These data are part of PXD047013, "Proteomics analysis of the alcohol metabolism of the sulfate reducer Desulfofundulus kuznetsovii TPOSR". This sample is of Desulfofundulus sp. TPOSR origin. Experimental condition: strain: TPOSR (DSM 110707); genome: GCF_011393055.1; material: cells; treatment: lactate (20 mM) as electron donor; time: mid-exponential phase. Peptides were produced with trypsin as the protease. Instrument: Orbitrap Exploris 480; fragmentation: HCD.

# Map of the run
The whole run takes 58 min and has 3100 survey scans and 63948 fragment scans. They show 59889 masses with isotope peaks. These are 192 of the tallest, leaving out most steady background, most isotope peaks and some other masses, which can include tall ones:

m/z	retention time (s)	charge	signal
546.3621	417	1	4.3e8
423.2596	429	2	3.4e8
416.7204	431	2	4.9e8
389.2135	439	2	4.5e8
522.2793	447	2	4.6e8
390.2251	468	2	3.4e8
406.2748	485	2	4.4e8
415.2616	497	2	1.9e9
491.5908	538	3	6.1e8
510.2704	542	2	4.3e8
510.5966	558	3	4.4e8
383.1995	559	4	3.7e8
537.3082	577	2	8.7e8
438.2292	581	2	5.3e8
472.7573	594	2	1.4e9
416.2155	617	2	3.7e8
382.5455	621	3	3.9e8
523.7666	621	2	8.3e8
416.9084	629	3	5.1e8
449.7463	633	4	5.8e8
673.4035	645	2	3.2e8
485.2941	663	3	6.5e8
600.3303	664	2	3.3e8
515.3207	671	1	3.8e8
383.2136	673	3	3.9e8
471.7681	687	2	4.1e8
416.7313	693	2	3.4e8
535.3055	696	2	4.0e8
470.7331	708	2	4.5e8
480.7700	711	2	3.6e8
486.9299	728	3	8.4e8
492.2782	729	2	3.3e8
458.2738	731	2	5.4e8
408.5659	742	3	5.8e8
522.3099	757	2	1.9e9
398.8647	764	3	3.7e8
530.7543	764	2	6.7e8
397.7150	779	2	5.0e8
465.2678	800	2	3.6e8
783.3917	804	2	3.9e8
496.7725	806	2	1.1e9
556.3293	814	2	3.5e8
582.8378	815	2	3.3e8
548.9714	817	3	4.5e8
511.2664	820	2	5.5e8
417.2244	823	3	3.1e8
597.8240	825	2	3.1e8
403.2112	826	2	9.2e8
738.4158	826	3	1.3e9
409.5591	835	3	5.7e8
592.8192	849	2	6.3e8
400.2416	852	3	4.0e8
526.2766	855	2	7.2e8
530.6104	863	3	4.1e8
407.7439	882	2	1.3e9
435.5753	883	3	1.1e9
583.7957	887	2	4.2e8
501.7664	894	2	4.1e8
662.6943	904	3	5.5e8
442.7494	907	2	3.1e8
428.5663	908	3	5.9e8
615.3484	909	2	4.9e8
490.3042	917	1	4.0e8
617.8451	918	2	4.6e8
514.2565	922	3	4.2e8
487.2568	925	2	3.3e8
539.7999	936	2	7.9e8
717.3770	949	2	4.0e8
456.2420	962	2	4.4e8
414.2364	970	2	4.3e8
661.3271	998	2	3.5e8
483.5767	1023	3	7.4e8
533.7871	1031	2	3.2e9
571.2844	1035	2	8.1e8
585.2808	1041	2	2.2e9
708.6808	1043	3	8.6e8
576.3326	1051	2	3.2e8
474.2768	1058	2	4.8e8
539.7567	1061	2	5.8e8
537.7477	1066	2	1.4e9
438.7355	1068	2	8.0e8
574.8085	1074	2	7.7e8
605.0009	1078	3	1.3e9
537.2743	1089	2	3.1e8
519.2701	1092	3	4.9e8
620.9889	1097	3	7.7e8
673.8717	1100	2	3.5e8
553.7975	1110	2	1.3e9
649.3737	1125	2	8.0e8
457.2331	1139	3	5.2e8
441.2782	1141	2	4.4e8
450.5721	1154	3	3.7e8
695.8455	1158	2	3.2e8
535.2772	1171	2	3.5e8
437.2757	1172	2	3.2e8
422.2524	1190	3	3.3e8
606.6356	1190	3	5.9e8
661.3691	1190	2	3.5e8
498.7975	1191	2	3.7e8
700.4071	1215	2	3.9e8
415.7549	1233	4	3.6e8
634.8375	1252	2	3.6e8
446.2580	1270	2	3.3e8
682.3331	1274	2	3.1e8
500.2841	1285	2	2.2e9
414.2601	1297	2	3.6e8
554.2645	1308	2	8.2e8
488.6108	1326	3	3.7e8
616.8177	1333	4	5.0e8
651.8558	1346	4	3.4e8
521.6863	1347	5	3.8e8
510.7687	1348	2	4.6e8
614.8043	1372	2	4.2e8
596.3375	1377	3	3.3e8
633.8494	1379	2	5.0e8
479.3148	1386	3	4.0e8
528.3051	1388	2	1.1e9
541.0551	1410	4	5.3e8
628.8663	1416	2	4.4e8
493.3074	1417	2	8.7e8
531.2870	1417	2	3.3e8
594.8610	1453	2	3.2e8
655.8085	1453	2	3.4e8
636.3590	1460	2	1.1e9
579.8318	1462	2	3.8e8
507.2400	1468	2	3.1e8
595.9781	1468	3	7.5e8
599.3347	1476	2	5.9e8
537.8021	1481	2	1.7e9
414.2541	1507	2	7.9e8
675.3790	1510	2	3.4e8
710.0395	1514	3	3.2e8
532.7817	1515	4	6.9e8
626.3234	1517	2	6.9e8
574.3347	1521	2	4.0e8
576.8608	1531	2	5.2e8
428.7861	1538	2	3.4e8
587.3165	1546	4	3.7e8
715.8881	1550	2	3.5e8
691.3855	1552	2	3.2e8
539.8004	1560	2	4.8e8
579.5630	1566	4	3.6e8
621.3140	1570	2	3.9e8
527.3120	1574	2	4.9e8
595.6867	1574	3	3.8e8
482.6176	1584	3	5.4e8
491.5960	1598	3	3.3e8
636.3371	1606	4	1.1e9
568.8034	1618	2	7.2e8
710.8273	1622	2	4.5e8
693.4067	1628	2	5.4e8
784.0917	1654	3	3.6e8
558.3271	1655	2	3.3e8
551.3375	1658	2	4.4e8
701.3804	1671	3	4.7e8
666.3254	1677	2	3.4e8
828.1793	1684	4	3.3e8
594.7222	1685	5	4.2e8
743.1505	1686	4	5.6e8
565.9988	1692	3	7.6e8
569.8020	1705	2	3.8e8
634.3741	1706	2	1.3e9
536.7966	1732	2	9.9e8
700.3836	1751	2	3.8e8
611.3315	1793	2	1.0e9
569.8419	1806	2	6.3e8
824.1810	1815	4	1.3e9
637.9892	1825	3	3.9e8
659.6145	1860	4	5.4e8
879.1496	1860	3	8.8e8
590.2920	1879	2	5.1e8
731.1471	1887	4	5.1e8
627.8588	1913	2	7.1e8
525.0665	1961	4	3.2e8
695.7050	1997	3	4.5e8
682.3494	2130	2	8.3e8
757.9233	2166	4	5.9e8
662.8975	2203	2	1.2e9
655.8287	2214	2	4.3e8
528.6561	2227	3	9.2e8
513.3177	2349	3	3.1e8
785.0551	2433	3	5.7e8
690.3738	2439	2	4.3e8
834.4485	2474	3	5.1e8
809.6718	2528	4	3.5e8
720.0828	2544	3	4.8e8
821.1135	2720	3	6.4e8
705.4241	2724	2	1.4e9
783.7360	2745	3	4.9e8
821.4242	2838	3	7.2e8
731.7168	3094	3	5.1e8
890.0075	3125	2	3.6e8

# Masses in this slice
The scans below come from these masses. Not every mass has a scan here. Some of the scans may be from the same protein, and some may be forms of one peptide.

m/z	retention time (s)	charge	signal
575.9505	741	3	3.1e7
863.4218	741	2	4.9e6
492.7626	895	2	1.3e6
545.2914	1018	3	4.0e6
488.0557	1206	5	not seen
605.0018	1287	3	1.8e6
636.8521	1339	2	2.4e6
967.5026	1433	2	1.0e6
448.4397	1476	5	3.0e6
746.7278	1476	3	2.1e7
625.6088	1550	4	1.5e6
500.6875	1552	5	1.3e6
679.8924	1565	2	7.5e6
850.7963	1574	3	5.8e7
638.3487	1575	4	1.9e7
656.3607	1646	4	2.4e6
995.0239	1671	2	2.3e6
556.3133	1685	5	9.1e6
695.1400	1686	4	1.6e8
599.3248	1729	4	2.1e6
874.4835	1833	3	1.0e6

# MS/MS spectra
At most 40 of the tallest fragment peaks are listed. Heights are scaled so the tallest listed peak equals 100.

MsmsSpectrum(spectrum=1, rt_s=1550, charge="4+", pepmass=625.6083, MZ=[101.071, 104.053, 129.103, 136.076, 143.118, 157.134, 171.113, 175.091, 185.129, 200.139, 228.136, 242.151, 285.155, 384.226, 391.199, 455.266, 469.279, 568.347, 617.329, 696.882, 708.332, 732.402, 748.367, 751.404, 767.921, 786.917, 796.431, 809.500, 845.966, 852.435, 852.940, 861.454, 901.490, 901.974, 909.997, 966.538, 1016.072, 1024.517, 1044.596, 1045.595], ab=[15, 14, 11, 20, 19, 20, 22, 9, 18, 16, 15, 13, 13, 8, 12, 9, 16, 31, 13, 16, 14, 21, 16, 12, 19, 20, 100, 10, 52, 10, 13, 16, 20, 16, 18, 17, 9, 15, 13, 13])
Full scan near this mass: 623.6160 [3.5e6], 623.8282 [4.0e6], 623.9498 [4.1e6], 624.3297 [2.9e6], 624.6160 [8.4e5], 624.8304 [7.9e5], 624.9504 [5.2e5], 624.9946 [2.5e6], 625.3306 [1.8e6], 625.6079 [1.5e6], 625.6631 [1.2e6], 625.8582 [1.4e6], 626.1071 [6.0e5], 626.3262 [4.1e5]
Matched peaks:
696.882  y11(2+)
732.402  y12(2+)
767.921  y13(2+)
796.431  y14(2+)
845.966  y15(2+)
909.997  y16(2+)
966.538  y17(2+)
1016.072  y18(2+)
185.129  b2
242.151  b3
469.279  b6
568.347  b7
809.500  b9
200.139  y3-17(2+)
1044.596  y8-17
901.490  y16-17(2+)
157.134  a2
143.118  int. VA-28
171.113  int. VA
285.155  int. QVG
101.071  Imm-Q
104.053  Imm-M
1045.595  y8-17+i
Proposed sequence: LAGGVAVIQVGAATETEMKEKKLR
Assignment confidence: 90%
Probably mixed in: NLYIMGTPASGK (2+), giving b2 228.136, b3 391.199, y7 617.329, y8 748.367, y9 861.454, y10 1024.517

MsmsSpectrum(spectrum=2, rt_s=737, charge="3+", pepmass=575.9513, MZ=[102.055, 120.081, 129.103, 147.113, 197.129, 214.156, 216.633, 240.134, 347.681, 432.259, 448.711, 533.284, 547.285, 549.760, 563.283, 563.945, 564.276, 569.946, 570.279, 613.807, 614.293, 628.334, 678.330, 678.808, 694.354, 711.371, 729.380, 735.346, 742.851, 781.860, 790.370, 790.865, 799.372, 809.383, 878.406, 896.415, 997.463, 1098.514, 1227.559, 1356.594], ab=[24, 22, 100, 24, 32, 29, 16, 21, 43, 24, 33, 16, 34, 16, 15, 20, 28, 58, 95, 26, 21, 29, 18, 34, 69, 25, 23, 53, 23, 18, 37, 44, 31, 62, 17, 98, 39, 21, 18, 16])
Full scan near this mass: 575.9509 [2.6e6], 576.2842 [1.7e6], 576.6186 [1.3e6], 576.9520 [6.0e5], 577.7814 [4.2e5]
Matched peaks:
147.113  y1
432.259  y3
216.633  y3(2+)
547.285  y4
694.354  y5
347.681  y5(2+)
809.383  y6
896.415  y7
448.711  y7(2+)
997.463  y8
1098.514  y9
549.760  y9(2+)
1227.559  y10
1356.594  y11
678.808  y11(2+)
735.346  y12(2+)
799.372  y13(2+)
628.334  b5
729.380  b6
790.370  b13(2+)
129.103  y1-18
878.406  y7-18
790.865  y13-17(2+)
240.134  b2-17
120.081  b2-18(2+)
711.371  b6-18
781.860  b13-17(2+)
569.946  prec-18(3+)
570.279  prec-17(3+)
102.055  Imm-E
Proposed sequence: KQIEETTSDFDREK
Assignment confidence: 99%

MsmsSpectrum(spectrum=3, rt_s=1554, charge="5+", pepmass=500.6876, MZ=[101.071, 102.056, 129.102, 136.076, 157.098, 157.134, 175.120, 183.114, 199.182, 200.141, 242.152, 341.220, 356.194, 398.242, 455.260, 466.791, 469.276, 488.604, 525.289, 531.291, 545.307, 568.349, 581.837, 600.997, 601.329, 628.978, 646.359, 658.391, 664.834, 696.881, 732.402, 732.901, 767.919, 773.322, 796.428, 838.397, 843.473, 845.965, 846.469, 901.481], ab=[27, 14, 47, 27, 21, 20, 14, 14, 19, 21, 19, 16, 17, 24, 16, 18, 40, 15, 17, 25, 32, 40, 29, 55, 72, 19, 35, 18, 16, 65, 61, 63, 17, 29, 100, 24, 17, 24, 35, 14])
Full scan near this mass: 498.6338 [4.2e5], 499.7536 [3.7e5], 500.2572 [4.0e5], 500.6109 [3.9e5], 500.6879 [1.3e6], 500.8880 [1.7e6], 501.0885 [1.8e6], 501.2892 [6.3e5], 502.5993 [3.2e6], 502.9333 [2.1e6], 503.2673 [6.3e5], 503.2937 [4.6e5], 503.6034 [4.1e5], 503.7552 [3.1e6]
Same neutral mass as scan 1, in a different charge state and at about the same time. The peaks in common include scan 1's b3, b6, b7, y11(2+), y12(2+), y13(2+), y14(2+) and y15(2+).
Matched peaks:
175.120  y1
466.791  y7(2+)
581.837  y9(2+)
646.359  y10(2+)
696.881  y11(2+)
732.402  y12(2+)
488.604  y12(3+)
767.919  y13(2+)
796.428  y14(2+)
531.291  y14(3+)
845.965  y15(2+)
242.152  b3
398.242  b5
469.276  b6
568.349  b7
200.141  y3-17(2+)
901.481  y16-17(2+)
157.134  a2
129.102  int. GV-28
157.098  int. GV
341.220  int. VIQ
356.194  int. QVGA
101.071  Imm-Q
102.056  Imm-E
732.901  y12(2+)+i
846.469  y15(2+)+i
Proposed sequence: LAGGVAVIQVGAATETEMKEKKLR
Assignment confidence: 99%

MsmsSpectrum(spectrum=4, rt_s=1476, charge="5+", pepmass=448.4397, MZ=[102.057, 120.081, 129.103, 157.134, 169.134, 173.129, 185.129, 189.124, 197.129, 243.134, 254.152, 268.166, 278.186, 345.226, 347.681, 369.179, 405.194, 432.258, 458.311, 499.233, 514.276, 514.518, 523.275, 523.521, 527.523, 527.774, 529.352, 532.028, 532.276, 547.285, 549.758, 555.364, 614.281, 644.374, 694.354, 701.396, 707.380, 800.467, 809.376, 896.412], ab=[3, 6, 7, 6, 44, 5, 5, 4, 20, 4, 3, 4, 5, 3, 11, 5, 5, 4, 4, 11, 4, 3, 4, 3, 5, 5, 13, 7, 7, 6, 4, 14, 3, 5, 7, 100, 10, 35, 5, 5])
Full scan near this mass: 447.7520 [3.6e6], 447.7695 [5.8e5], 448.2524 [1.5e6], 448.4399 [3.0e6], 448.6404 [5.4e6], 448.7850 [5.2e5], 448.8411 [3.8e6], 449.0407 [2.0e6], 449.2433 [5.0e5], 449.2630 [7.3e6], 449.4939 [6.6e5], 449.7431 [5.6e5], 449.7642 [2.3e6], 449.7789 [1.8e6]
Against scan 2, the neutral mass is about 512.33 Da heavier. Shared peaks include that scan's y3, y4, y5, y5(2+), y6, y7 and y9(2+).
Matched peaks:
432.258  y3
547.285  y4
694.354  y5
347.681  y5(2+)
809.376  y6
405.194  y6(2+)
896.412  y7
499.233  y8(2+)
549.758  y9(2+)
614.281  y10(2+)
185.129  b2
129.103  y1-18
254.152  b3-18
157.134  a2
102.057  Imm-E
120.081  Imm-F
Proposed sequence: IASIKKQIEETTSDFDREK
Assignment confidence: 99%

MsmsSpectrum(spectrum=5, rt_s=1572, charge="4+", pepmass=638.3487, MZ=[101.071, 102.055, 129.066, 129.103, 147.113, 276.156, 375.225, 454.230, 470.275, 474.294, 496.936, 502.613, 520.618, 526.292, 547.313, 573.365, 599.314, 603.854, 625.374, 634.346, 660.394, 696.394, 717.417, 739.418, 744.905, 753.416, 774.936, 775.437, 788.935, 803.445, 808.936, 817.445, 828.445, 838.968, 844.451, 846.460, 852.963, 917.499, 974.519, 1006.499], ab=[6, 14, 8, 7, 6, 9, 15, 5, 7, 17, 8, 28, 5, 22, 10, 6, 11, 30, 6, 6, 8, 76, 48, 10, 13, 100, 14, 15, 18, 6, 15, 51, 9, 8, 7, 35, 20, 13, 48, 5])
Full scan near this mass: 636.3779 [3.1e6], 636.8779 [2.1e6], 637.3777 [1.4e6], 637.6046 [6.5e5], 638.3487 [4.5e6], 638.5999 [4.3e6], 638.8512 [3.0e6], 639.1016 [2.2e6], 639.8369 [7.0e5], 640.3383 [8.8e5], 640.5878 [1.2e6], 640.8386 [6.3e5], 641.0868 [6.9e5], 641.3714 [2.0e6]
Matched peaks:
147.113  y1
276.156  y2
375.225  y3
474.294  y4
573.365  y5
660.394  y6
717.417  y7
846.460  y8
917.499  y9
974.519  y10
470.275  b4
599.314  b5
547.313  b9(2+)
603.854  b10(2+)
696.394  b12(2+)
753.416  b13(2+)
502.613  b13(3+)
788.935  b14(2+)
526.292  b14(3+)
817.445  b15(2+)
852.963  b16(2+)
129.103  y1-18
828.445  y8-18
744.905  b13-17(2+)
808.936  b15-17(2+)
844.451  b16-17(2+)
129.066  int. AG
101.071  Imm-Q
102.055  Imm-E
Proposed sequence: RALEEPLRQIANNAGAEGSVVVEK
Assignment confidence: 99%

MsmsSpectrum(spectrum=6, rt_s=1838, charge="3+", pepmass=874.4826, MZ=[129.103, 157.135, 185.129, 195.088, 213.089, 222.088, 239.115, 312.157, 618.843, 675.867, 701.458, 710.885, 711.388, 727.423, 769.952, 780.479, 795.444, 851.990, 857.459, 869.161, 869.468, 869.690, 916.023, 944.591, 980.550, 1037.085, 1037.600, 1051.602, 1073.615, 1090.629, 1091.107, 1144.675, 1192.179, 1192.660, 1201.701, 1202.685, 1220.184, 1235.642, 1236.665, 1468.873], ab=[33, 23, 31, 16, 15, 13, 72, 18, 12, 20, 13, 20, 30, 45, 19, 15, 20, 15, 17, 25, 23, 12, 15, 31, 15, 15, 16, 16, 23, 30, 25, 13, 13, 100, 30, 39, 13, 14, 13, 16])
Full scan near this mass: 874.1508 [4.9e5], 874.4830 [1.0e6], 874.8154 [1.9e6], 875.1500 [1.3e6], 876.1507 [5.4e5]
Matched peaks:
701.458  y6
944.591  y9
1073.615  y10
1144.675  y11
1201.701  y12
185.129  b2
710.885  b13(2+)
129.103  y1-18
157.135  a2
711.388  b13(2+)+i
Proposed sequence: ALEEPLRQIANNAGAEGSVVVEKVK
Assignment confidence: 90%

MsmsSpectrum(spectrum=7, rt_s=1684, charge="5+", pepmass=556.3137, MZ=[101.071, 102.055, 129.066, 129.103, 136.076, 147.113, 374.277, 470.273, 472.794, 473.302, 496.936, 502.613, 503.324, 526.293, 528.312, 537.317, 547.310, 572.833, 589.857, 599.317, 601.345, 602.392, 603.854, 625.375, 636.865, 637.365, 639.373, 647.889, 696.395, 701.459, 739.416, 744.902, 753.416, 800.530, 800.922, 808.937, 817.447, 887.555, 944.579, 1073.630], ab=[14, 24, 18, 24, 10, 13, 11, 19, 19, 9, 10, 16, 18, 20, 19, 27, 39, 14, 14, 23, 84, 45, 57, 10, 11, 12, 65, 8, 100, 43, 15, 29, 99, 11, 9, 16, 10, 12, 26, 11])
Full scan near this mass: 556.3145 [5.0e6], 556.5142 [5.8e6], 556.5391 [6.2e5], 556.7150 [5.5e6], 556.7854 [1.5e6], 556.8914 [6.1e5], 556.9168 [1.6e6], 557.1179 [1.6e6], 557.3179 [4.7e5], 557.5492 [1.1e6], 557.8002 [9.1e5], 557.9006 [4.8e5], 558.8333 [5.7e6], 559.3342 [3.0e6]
Against scan 6, this peptide measures about 156.11 Da heavier. Shared peaks include that scan's y6, y9 and y10.
Matched peaks:
147.113  y1
374.277  y3
503.324  y4
602.392  y5
701.459  y6
800.530  y7
887.555  y8
944.579  y9
472.794  y9(2+)
1073.630  y10
537.317  y10(2+)
572.833  y11(2+)
601.345  y12(2+)
636.865  y13(2+)
470.273  b4
599.317  b5
547.310  b9(2+)
603.854  b10(2+)
639.373  b11(2+)
696.395  b12(2+)
753.416  b13(2+)
502.613  b13(3+)
526.293  b14(3+)
817.447  b15(2+)
129.103  y1-18
528.312  y10-18(2+)
744.902  b13-17(2+)
808.937  b15-17(2+)
129.066  int. AG
101.071  Imm-Q
102.055  Imm-E
637.365  y13(2+)+i
Proposed sequence: RALEEPLRQIANNAGAEGSVVVEKVK
Assignment confidence: 99%

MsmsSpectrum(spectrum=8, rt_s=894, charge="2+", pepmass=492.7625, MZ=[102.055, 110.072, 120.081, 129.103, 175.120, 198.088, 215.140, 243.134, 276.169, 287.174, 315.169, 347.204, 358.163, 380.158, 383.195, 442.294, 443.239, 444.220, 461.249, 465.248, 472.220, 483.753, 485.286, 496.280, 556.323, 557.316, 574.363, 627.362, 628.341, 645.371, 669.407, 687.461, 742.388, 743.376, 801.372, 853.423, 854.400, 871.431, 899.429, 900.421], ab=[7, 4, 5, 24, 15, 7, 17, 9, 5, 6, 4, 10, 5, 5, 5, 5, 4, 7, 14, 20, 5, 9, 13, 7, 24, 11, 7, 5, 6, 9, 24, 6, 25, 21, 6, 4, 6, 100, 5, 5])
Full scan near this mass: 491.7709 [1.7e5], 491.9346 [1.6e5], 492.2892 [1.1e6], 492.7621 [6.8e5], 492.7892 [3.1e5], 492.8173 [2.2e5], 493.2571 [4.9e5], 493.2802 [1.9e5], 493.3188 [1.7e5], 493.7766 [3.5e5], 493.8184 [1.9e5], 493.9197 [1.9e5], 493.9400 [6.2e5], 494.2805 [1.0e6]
Matched peaks: nothing assigned
Proposed sequence: unknown

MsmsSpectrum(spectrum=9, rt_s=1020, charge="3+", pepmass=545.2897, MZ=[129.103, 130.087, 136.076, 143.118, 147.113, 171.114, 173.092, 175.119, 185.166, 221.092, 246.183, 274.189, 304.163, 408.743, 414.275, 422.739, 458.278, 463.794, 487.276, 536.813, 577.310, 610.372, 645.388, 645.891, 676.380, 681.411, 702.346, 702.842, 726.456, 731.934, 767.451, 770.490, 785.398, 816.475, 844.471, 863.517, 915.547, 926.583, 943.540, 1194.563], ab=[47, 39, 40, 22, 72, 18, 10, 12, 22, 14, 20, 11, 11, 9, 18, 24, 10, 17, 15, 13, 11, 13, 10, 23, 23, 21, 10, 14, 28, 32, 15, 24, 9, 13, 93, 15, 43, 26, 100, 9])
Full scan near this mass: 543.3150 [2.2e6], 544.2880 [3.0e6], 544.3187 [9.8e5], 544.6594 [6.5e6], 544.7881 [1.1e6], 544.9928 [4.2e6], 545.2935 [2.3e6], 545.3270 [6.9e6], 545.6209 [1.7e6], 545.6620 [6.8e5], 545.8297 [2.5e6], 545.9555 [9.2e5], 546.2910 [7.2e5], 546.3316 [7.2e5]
Matched peaks:
147.113  y1
1194.563  y11
129.103  y1-18
130.087  y1-17
702.346  y13-18(2+)
702.842  y13-17(2+)
185.166  a2
Proposed sequence: VIQVGAATETEMKEK
Assignment confidence: 50%

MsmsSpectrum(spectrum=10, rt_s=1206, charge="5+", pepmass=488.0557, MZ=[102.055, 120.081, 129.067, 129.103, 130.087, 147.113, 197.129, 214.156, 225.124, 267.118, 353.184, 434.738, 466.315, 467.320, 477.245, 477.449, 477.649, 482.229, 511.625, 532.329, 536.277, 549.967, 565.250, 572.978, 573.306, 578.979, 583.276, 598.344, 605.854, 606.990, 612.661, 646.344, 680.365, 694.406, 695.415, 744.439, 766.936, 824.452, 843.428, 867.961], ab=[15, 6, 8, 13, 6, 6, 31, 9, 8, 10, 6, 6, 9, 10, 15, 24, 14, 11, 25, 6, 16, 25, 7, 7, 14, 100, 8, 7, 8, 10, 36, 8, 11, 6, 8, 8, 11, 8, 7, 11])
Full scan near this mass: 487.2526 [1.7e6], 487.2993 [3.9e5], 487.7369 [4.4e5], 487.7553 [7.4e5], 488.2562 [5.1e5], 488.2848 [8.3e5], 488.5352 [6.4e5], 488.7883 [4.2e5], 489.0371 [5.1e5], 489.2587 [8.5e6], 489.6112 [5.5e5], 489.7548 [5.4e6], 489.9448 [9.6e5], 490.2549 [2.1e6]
Matched peaks:
147.113  y1
744.439  y6
766.936  y12(2+)
511.625  y12(3+)
824.452  y13(2+)
549.967  y13(3+)
867.961  y14(2+)
578.979  y14(3+)
612.661  y15(3+)
646.344  y16(3+)
129.103  y1-18
130.087  y1-17
225.124  b2-17
353.184  b3-18
482.229  b4-18
583.276  b5-18
214.156  a2
102.055  Imm-E
120.081  Imm-F
Proposed sequence: QIEETTSDFDREKLQERLAK
Assignment confidence: 90%

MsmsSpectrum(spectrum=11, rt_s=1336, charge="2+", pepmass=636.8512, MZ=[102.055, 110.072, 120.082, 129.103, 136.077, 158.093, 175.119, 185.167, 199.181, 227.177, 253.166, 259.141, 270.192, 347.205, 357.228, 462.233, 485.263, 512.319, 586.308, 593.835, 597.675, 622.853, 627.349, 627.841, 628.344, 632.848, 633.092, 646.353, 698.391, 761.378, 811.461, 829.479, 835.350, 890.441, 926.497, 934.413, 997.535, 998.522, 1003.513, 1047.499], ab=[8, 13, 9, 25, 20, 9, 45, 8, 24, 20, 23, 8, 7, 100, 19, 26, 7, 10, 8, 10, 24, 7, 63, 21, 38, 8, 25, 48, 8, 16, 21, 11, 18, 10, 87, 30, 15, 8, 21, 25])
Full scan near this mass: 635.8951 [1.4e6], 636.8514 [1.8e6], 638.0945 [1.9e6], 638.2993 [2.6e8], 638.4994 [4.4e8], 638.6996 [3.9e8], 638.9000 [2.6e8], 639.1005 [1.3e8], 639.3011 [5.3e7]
Matched peaks:
175.119  y1
347.205  y3
462.233  y4
646.353  y6
761.378  y7
1003.513  y9
270.192  b2
512.319  b4
627.349  b5
698.391  b6
811.461  b7
926.497  b8
997.535  b9
158.093  y1-17
259.141  y2-17
253.166  b2-17
627.841  prec-18(2+)
628.344  prec-17(2+)
102.055  Imm-E
Proposed sequence: LRIEDALN[Deamidated]ATR
Assignment confidence: 99%

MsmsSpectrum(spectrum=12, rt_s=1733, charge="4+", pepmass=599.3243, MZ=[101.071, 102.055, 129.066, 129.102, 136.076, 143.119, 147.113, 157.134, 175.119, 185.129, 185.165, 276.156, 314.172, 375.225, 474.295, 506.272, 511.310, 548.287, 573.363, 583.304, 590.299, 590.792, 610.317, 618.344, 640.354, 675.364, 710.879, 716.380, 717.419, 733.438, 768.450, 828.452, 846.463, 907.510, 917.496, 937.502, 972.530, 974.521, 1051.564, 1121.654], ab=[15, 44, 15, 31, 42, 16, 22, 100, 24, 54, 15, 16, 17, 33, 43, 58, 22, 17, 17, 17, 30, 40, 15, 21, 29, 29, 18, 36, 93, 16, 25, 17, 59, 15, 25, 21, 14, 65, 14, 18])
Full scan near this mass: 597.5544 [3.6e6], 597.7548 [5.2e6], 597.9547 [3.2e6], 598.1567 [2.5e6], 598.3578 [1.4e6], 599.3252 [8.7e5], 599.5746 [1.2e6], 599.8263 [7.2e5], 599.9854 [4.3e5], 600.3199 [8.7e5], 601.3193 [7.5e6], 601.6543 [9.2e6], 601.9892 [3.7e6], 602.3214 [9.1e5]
Relative to scan 5, this peptide measures about 156.10 Da lighter. Recurring here: scan 5's y2, y3, y4, y5, y7, y8, y9 and y10. Shifted by that mass, divided by the ion's charge: that scan's b4 to 314.172 (b3 here), b12(2+) to 618.344 (b11(2+) here), b13(2+) to 675.364 (b12(2+) here), b14(2+) to 710.879 (b13(2+) here).
Matched peaks:
147.113  y1
276.156  y2
375.225  y3
474.295  y4
573.363  y5
717.419  y7
846.463  y8
917.496  y9
974.521  y10
185.129  b2
314.172  b3
618.344  b11(2+)
675.364  b12(2+)
710.879  b13(2+)
129.102  y1-18
828.452  y8-18
157.134  a2
129.066  int. AG
101.071  Imm-Q
102.055  Imm-E
Proposed sequence: ALEEPLRQIANNAGAEGSVVVEK
Assignment confidence: 99%

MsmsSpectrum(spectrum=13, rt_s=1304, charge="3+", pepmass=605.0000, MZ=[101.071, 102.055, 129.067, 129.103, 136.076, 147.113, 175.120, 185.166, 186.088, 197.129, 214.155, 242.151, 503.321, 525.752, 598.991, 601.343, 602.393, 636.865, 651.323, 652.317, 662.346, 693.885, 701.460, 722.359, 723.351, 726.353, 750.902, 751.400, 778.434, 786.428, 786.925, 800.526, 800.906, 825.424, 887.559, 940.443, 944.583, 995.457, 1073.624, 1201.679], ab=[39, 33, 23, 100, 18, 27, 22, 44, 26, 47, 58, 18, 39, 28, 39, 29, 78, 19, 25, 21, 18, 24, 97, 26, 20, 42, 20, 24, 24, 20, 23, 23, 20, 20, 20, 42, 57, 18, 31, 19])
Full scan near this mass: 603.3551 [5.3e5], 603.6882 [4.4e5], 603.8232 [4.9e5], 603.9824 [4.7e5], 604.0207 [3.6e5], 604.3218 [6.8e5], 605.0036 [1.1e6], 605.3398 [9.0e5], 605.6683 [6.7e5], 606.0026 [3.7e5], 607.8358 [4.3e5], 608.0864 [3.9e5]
Compared with scan 6, this peptide measures about 808.45 Da lighter. Shared peaks include scan 6's y6, y9, y10 and y12.
Matched peaks:
147.113  y1
503.321  y4
602.393  y5
701.460  y6
800.526  y7
887.559  y8
944.583  y9
1073.624  y10
1201.679  y12
601.343  y12(2+)
636.865  y13(2+)
693.885  y14(2+)
750.902  y15(2+)
786.428  y16(2+)
242.151  b2
129.103  y1-18
651.323  b7-18
652.317  b7-17
722.359  b8-18
723.351  b8-17
995.457  b11-18
825.424  b17-17(2+)
101.071  a1
214.155  a2
598.991  prec-18(3+)
129.067  int. AG
186.088  int. AN
102.055  Imm-E
751.400  y15(2+)+i
786.925  y16(2+)+i
Proposed sequence: QIANNAGAEGSVVVEKVK
Assignment confidence: 99%

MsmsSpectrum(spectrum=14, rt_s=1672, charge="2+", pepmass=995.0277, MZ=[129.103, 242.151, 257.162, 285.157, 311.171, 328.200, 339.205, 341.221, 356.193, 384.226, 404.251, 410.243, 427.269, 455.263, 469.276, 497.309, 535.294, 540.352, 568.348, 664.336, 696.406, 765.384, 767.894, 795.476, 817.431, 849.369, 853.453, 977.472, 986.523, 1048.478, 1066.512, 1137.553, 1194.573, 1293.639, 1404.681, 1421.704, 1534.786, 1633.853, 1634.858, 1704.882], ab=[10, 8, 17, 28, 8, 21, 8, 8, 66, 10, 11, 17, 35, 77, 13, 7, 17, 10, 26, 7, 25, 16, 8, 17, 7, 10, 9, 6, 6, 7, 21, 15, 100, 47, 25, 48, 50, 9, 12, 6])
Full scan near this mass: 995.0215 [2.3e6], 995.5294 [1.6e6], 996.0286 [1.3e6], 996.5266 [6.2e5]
Matched peaks:
404.251  y3
535.294  y4
664.336  y5
765.384  y6
1066.512  y9
1137.553  y10
1194.573  y11
1293.639  y12
1421.704  y13
1534.786  y14
767.894  y14(2+)
1633.853  y15
817.431  y15(2+)
1704.882  y16
285.157  b4
356.193  b5
455.263  b6
568.348  b7
696.406  b8
795.476  b9
129.103  y1-18
977.472  y8-18
1404.681  y13-17
257.162  a4
328.200  a5
427.269  a6
540.352  a7
242.151  int. IQ
341.221  int. VIQ
1634.858  y15+i
Proposed sequence: AGGVAVIQVGAATETEMKEK
Assignment confidence: 99%

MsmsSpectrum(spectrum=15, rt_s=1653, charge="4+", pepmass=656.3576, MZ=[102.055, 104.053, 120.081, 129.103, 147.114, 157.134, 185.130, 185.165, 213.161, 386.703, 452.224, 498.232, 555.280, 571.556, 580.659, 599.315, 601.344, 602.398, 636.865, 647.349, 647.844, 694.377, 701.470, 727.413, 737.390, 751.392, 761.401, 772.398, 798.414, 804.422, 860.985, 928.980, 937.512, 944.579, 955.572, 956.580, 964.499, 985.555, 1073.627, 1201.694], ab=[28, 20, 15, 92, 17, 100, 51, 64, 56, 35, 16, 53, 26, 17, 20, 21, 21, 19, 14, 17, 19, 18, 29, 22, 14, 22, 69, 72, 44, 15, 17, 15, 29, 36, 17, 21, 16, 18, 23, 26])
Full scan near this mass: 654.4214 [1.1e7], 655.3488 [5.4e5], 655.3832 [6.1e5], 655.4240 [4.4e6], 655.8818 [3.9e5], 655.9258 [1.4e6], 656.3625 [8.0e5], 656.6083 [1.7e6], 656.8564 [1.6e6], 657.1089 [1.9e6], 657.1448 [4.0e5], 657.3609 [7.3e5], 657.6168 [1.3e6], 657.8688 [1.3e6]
Compared with scan 6, this peptide measures about 0.98 Da heavier. Recurring here: scan 6's b2, y6, y9, y10 and y12.
Matched peaks:
147.114  y1
602.398  y5
701.470  y6
944.579  y9
1073.627  y10
1201.694  y12
601.344  y12(2+)
636.865  y13(2+)
694.377  y14(2+)
751.392  y15(2+)
985.555  y19(2+)
727.413  y21(3+)
185.130  b2
937.512  b8
129.103  y1-18
157.134  a2
102.055  Imm-E
Proposed sequence: ALEEPLRQIANN[Deamidated]AGAEGSVVVEKVK
Assignment confidence: 85%
Other candidates: ALEEPLRQIAN[Deamidated]NAGAEGSVVVEKVK (confidence 15%)
Too few site-determining ions to place the modification firmly.

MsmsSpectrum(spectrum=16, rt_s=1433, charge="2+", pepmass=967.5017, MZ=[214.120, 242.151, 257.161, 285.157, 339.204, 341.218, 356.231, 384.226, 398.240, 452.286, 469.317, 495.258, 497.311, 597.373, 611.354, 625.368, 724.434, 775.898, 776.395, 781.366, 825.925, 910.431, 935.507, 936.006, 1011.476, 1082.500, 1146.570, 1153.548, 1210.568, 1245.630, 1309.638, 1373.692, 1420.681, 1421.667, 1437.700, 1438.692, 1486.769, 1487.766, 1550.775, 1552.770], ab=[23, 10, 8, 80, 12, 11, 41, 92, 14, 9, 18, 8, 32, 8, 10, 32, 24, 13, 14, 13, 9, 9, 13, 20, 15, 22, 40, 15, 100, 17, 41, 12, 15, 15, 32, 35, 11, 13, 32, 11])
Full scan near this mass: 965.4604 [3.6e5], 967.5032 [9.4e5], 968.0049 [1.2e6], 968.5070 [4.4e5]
Matched peaks:
910.431  y7
1011.476  y8
1082.500  y9
1153.548  y10
1210.568  y11
1309.638  y12
1437.700  y13
1550.775  y14
775.898  y14(2+)
214.120  b3
285.157  b4
384.226  b5
497.311  b6
625.368  b7
724.434  b8
1146.570  y11-64
1373.692  y13-64
1420.681  y13-17
257.161  a4
356.231  a5
469.317  a6
597.373  a7
935.507  prec-64(2+)
242.151  int. IQ
341.218  int. VIQ
398.240  int. IQVG
776.395  y14(2+)+i
936.006  prec-64(2+)+i
1438.692  y13+i
Proposed sequence: GGVAVIQVGAATETEM[Oxidation]KEK
Assignment confidence: 99%

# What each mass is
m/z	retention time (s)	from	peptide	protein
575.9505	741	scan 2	KQIEETTSDFDREK	groEL
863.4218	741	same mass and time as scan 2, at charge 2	KQIEETTSDFDREK	groEL
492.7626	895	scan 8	unassigned	-
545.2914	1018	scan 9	VIQVGAATETEMKEK (only a guess)	groEL, if the peptide is right
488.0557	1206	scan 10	QIEETTSDFDREKLQERLAK	groEL
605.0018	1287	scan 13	QIANNAGAEGSVVVEKVK	groEL
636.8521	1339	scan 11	LRIEDALN[Deamidated]ATR	groEL
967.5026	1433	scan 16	GGVAVIQVGAATETEM[Oxidation]KEK	groEL
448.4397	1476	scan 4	IASIKKQIEETTSDFDREK	groEL
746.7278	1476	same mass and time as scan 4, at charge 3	IASIKKQIEETTSDFDREK	groEL
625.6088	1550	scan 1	LAGGVAVIQVGAATETEMKEKKLR	groEL
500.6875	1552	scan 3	LAGGVAVIQVGAATETEMKEKKLR	groEL
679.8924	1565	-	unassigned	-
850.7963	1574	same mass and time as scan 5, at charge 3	RALEEPLRQIANNAGAEGSVVVEK	groEL
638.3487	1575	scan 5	RALEEPLRQIANNAGAEGSVVVEK	groEL
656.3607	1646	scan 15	ALEEPLRQIANN[Deamidated]AGAEGSVVVEKVK (site uncertain)	groEL
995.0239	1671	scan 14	AGGVAVIQVGAATETEMKEK	groEL
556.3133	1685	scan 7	RALEEPLRQIANNAGAEGSVVVEKVK	groEL
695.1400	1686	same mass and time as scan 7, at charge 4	RALEEPLRQIANNAGAEGSVVVEKVK	groEL
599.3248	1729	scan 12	ALEEPLRQIANNAGAEGSVVVEK	groEL
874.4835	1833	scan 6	ALEEPLRQIANNAGAEGSVVVEKVK	groEL

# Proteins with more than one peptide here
- Scans 1, 2, 3, 4, 5, 6, 7, 10, 11, 12, 13, 14, 15 and 16: 12 peptides of Chaperonin GroEL (groEL, A0A1M6E6S5, Desulfofundulus thermosubterraneus). These scans cover residues 345-403 and 444-469 of its 539 residues. Scan 9 may belong here too.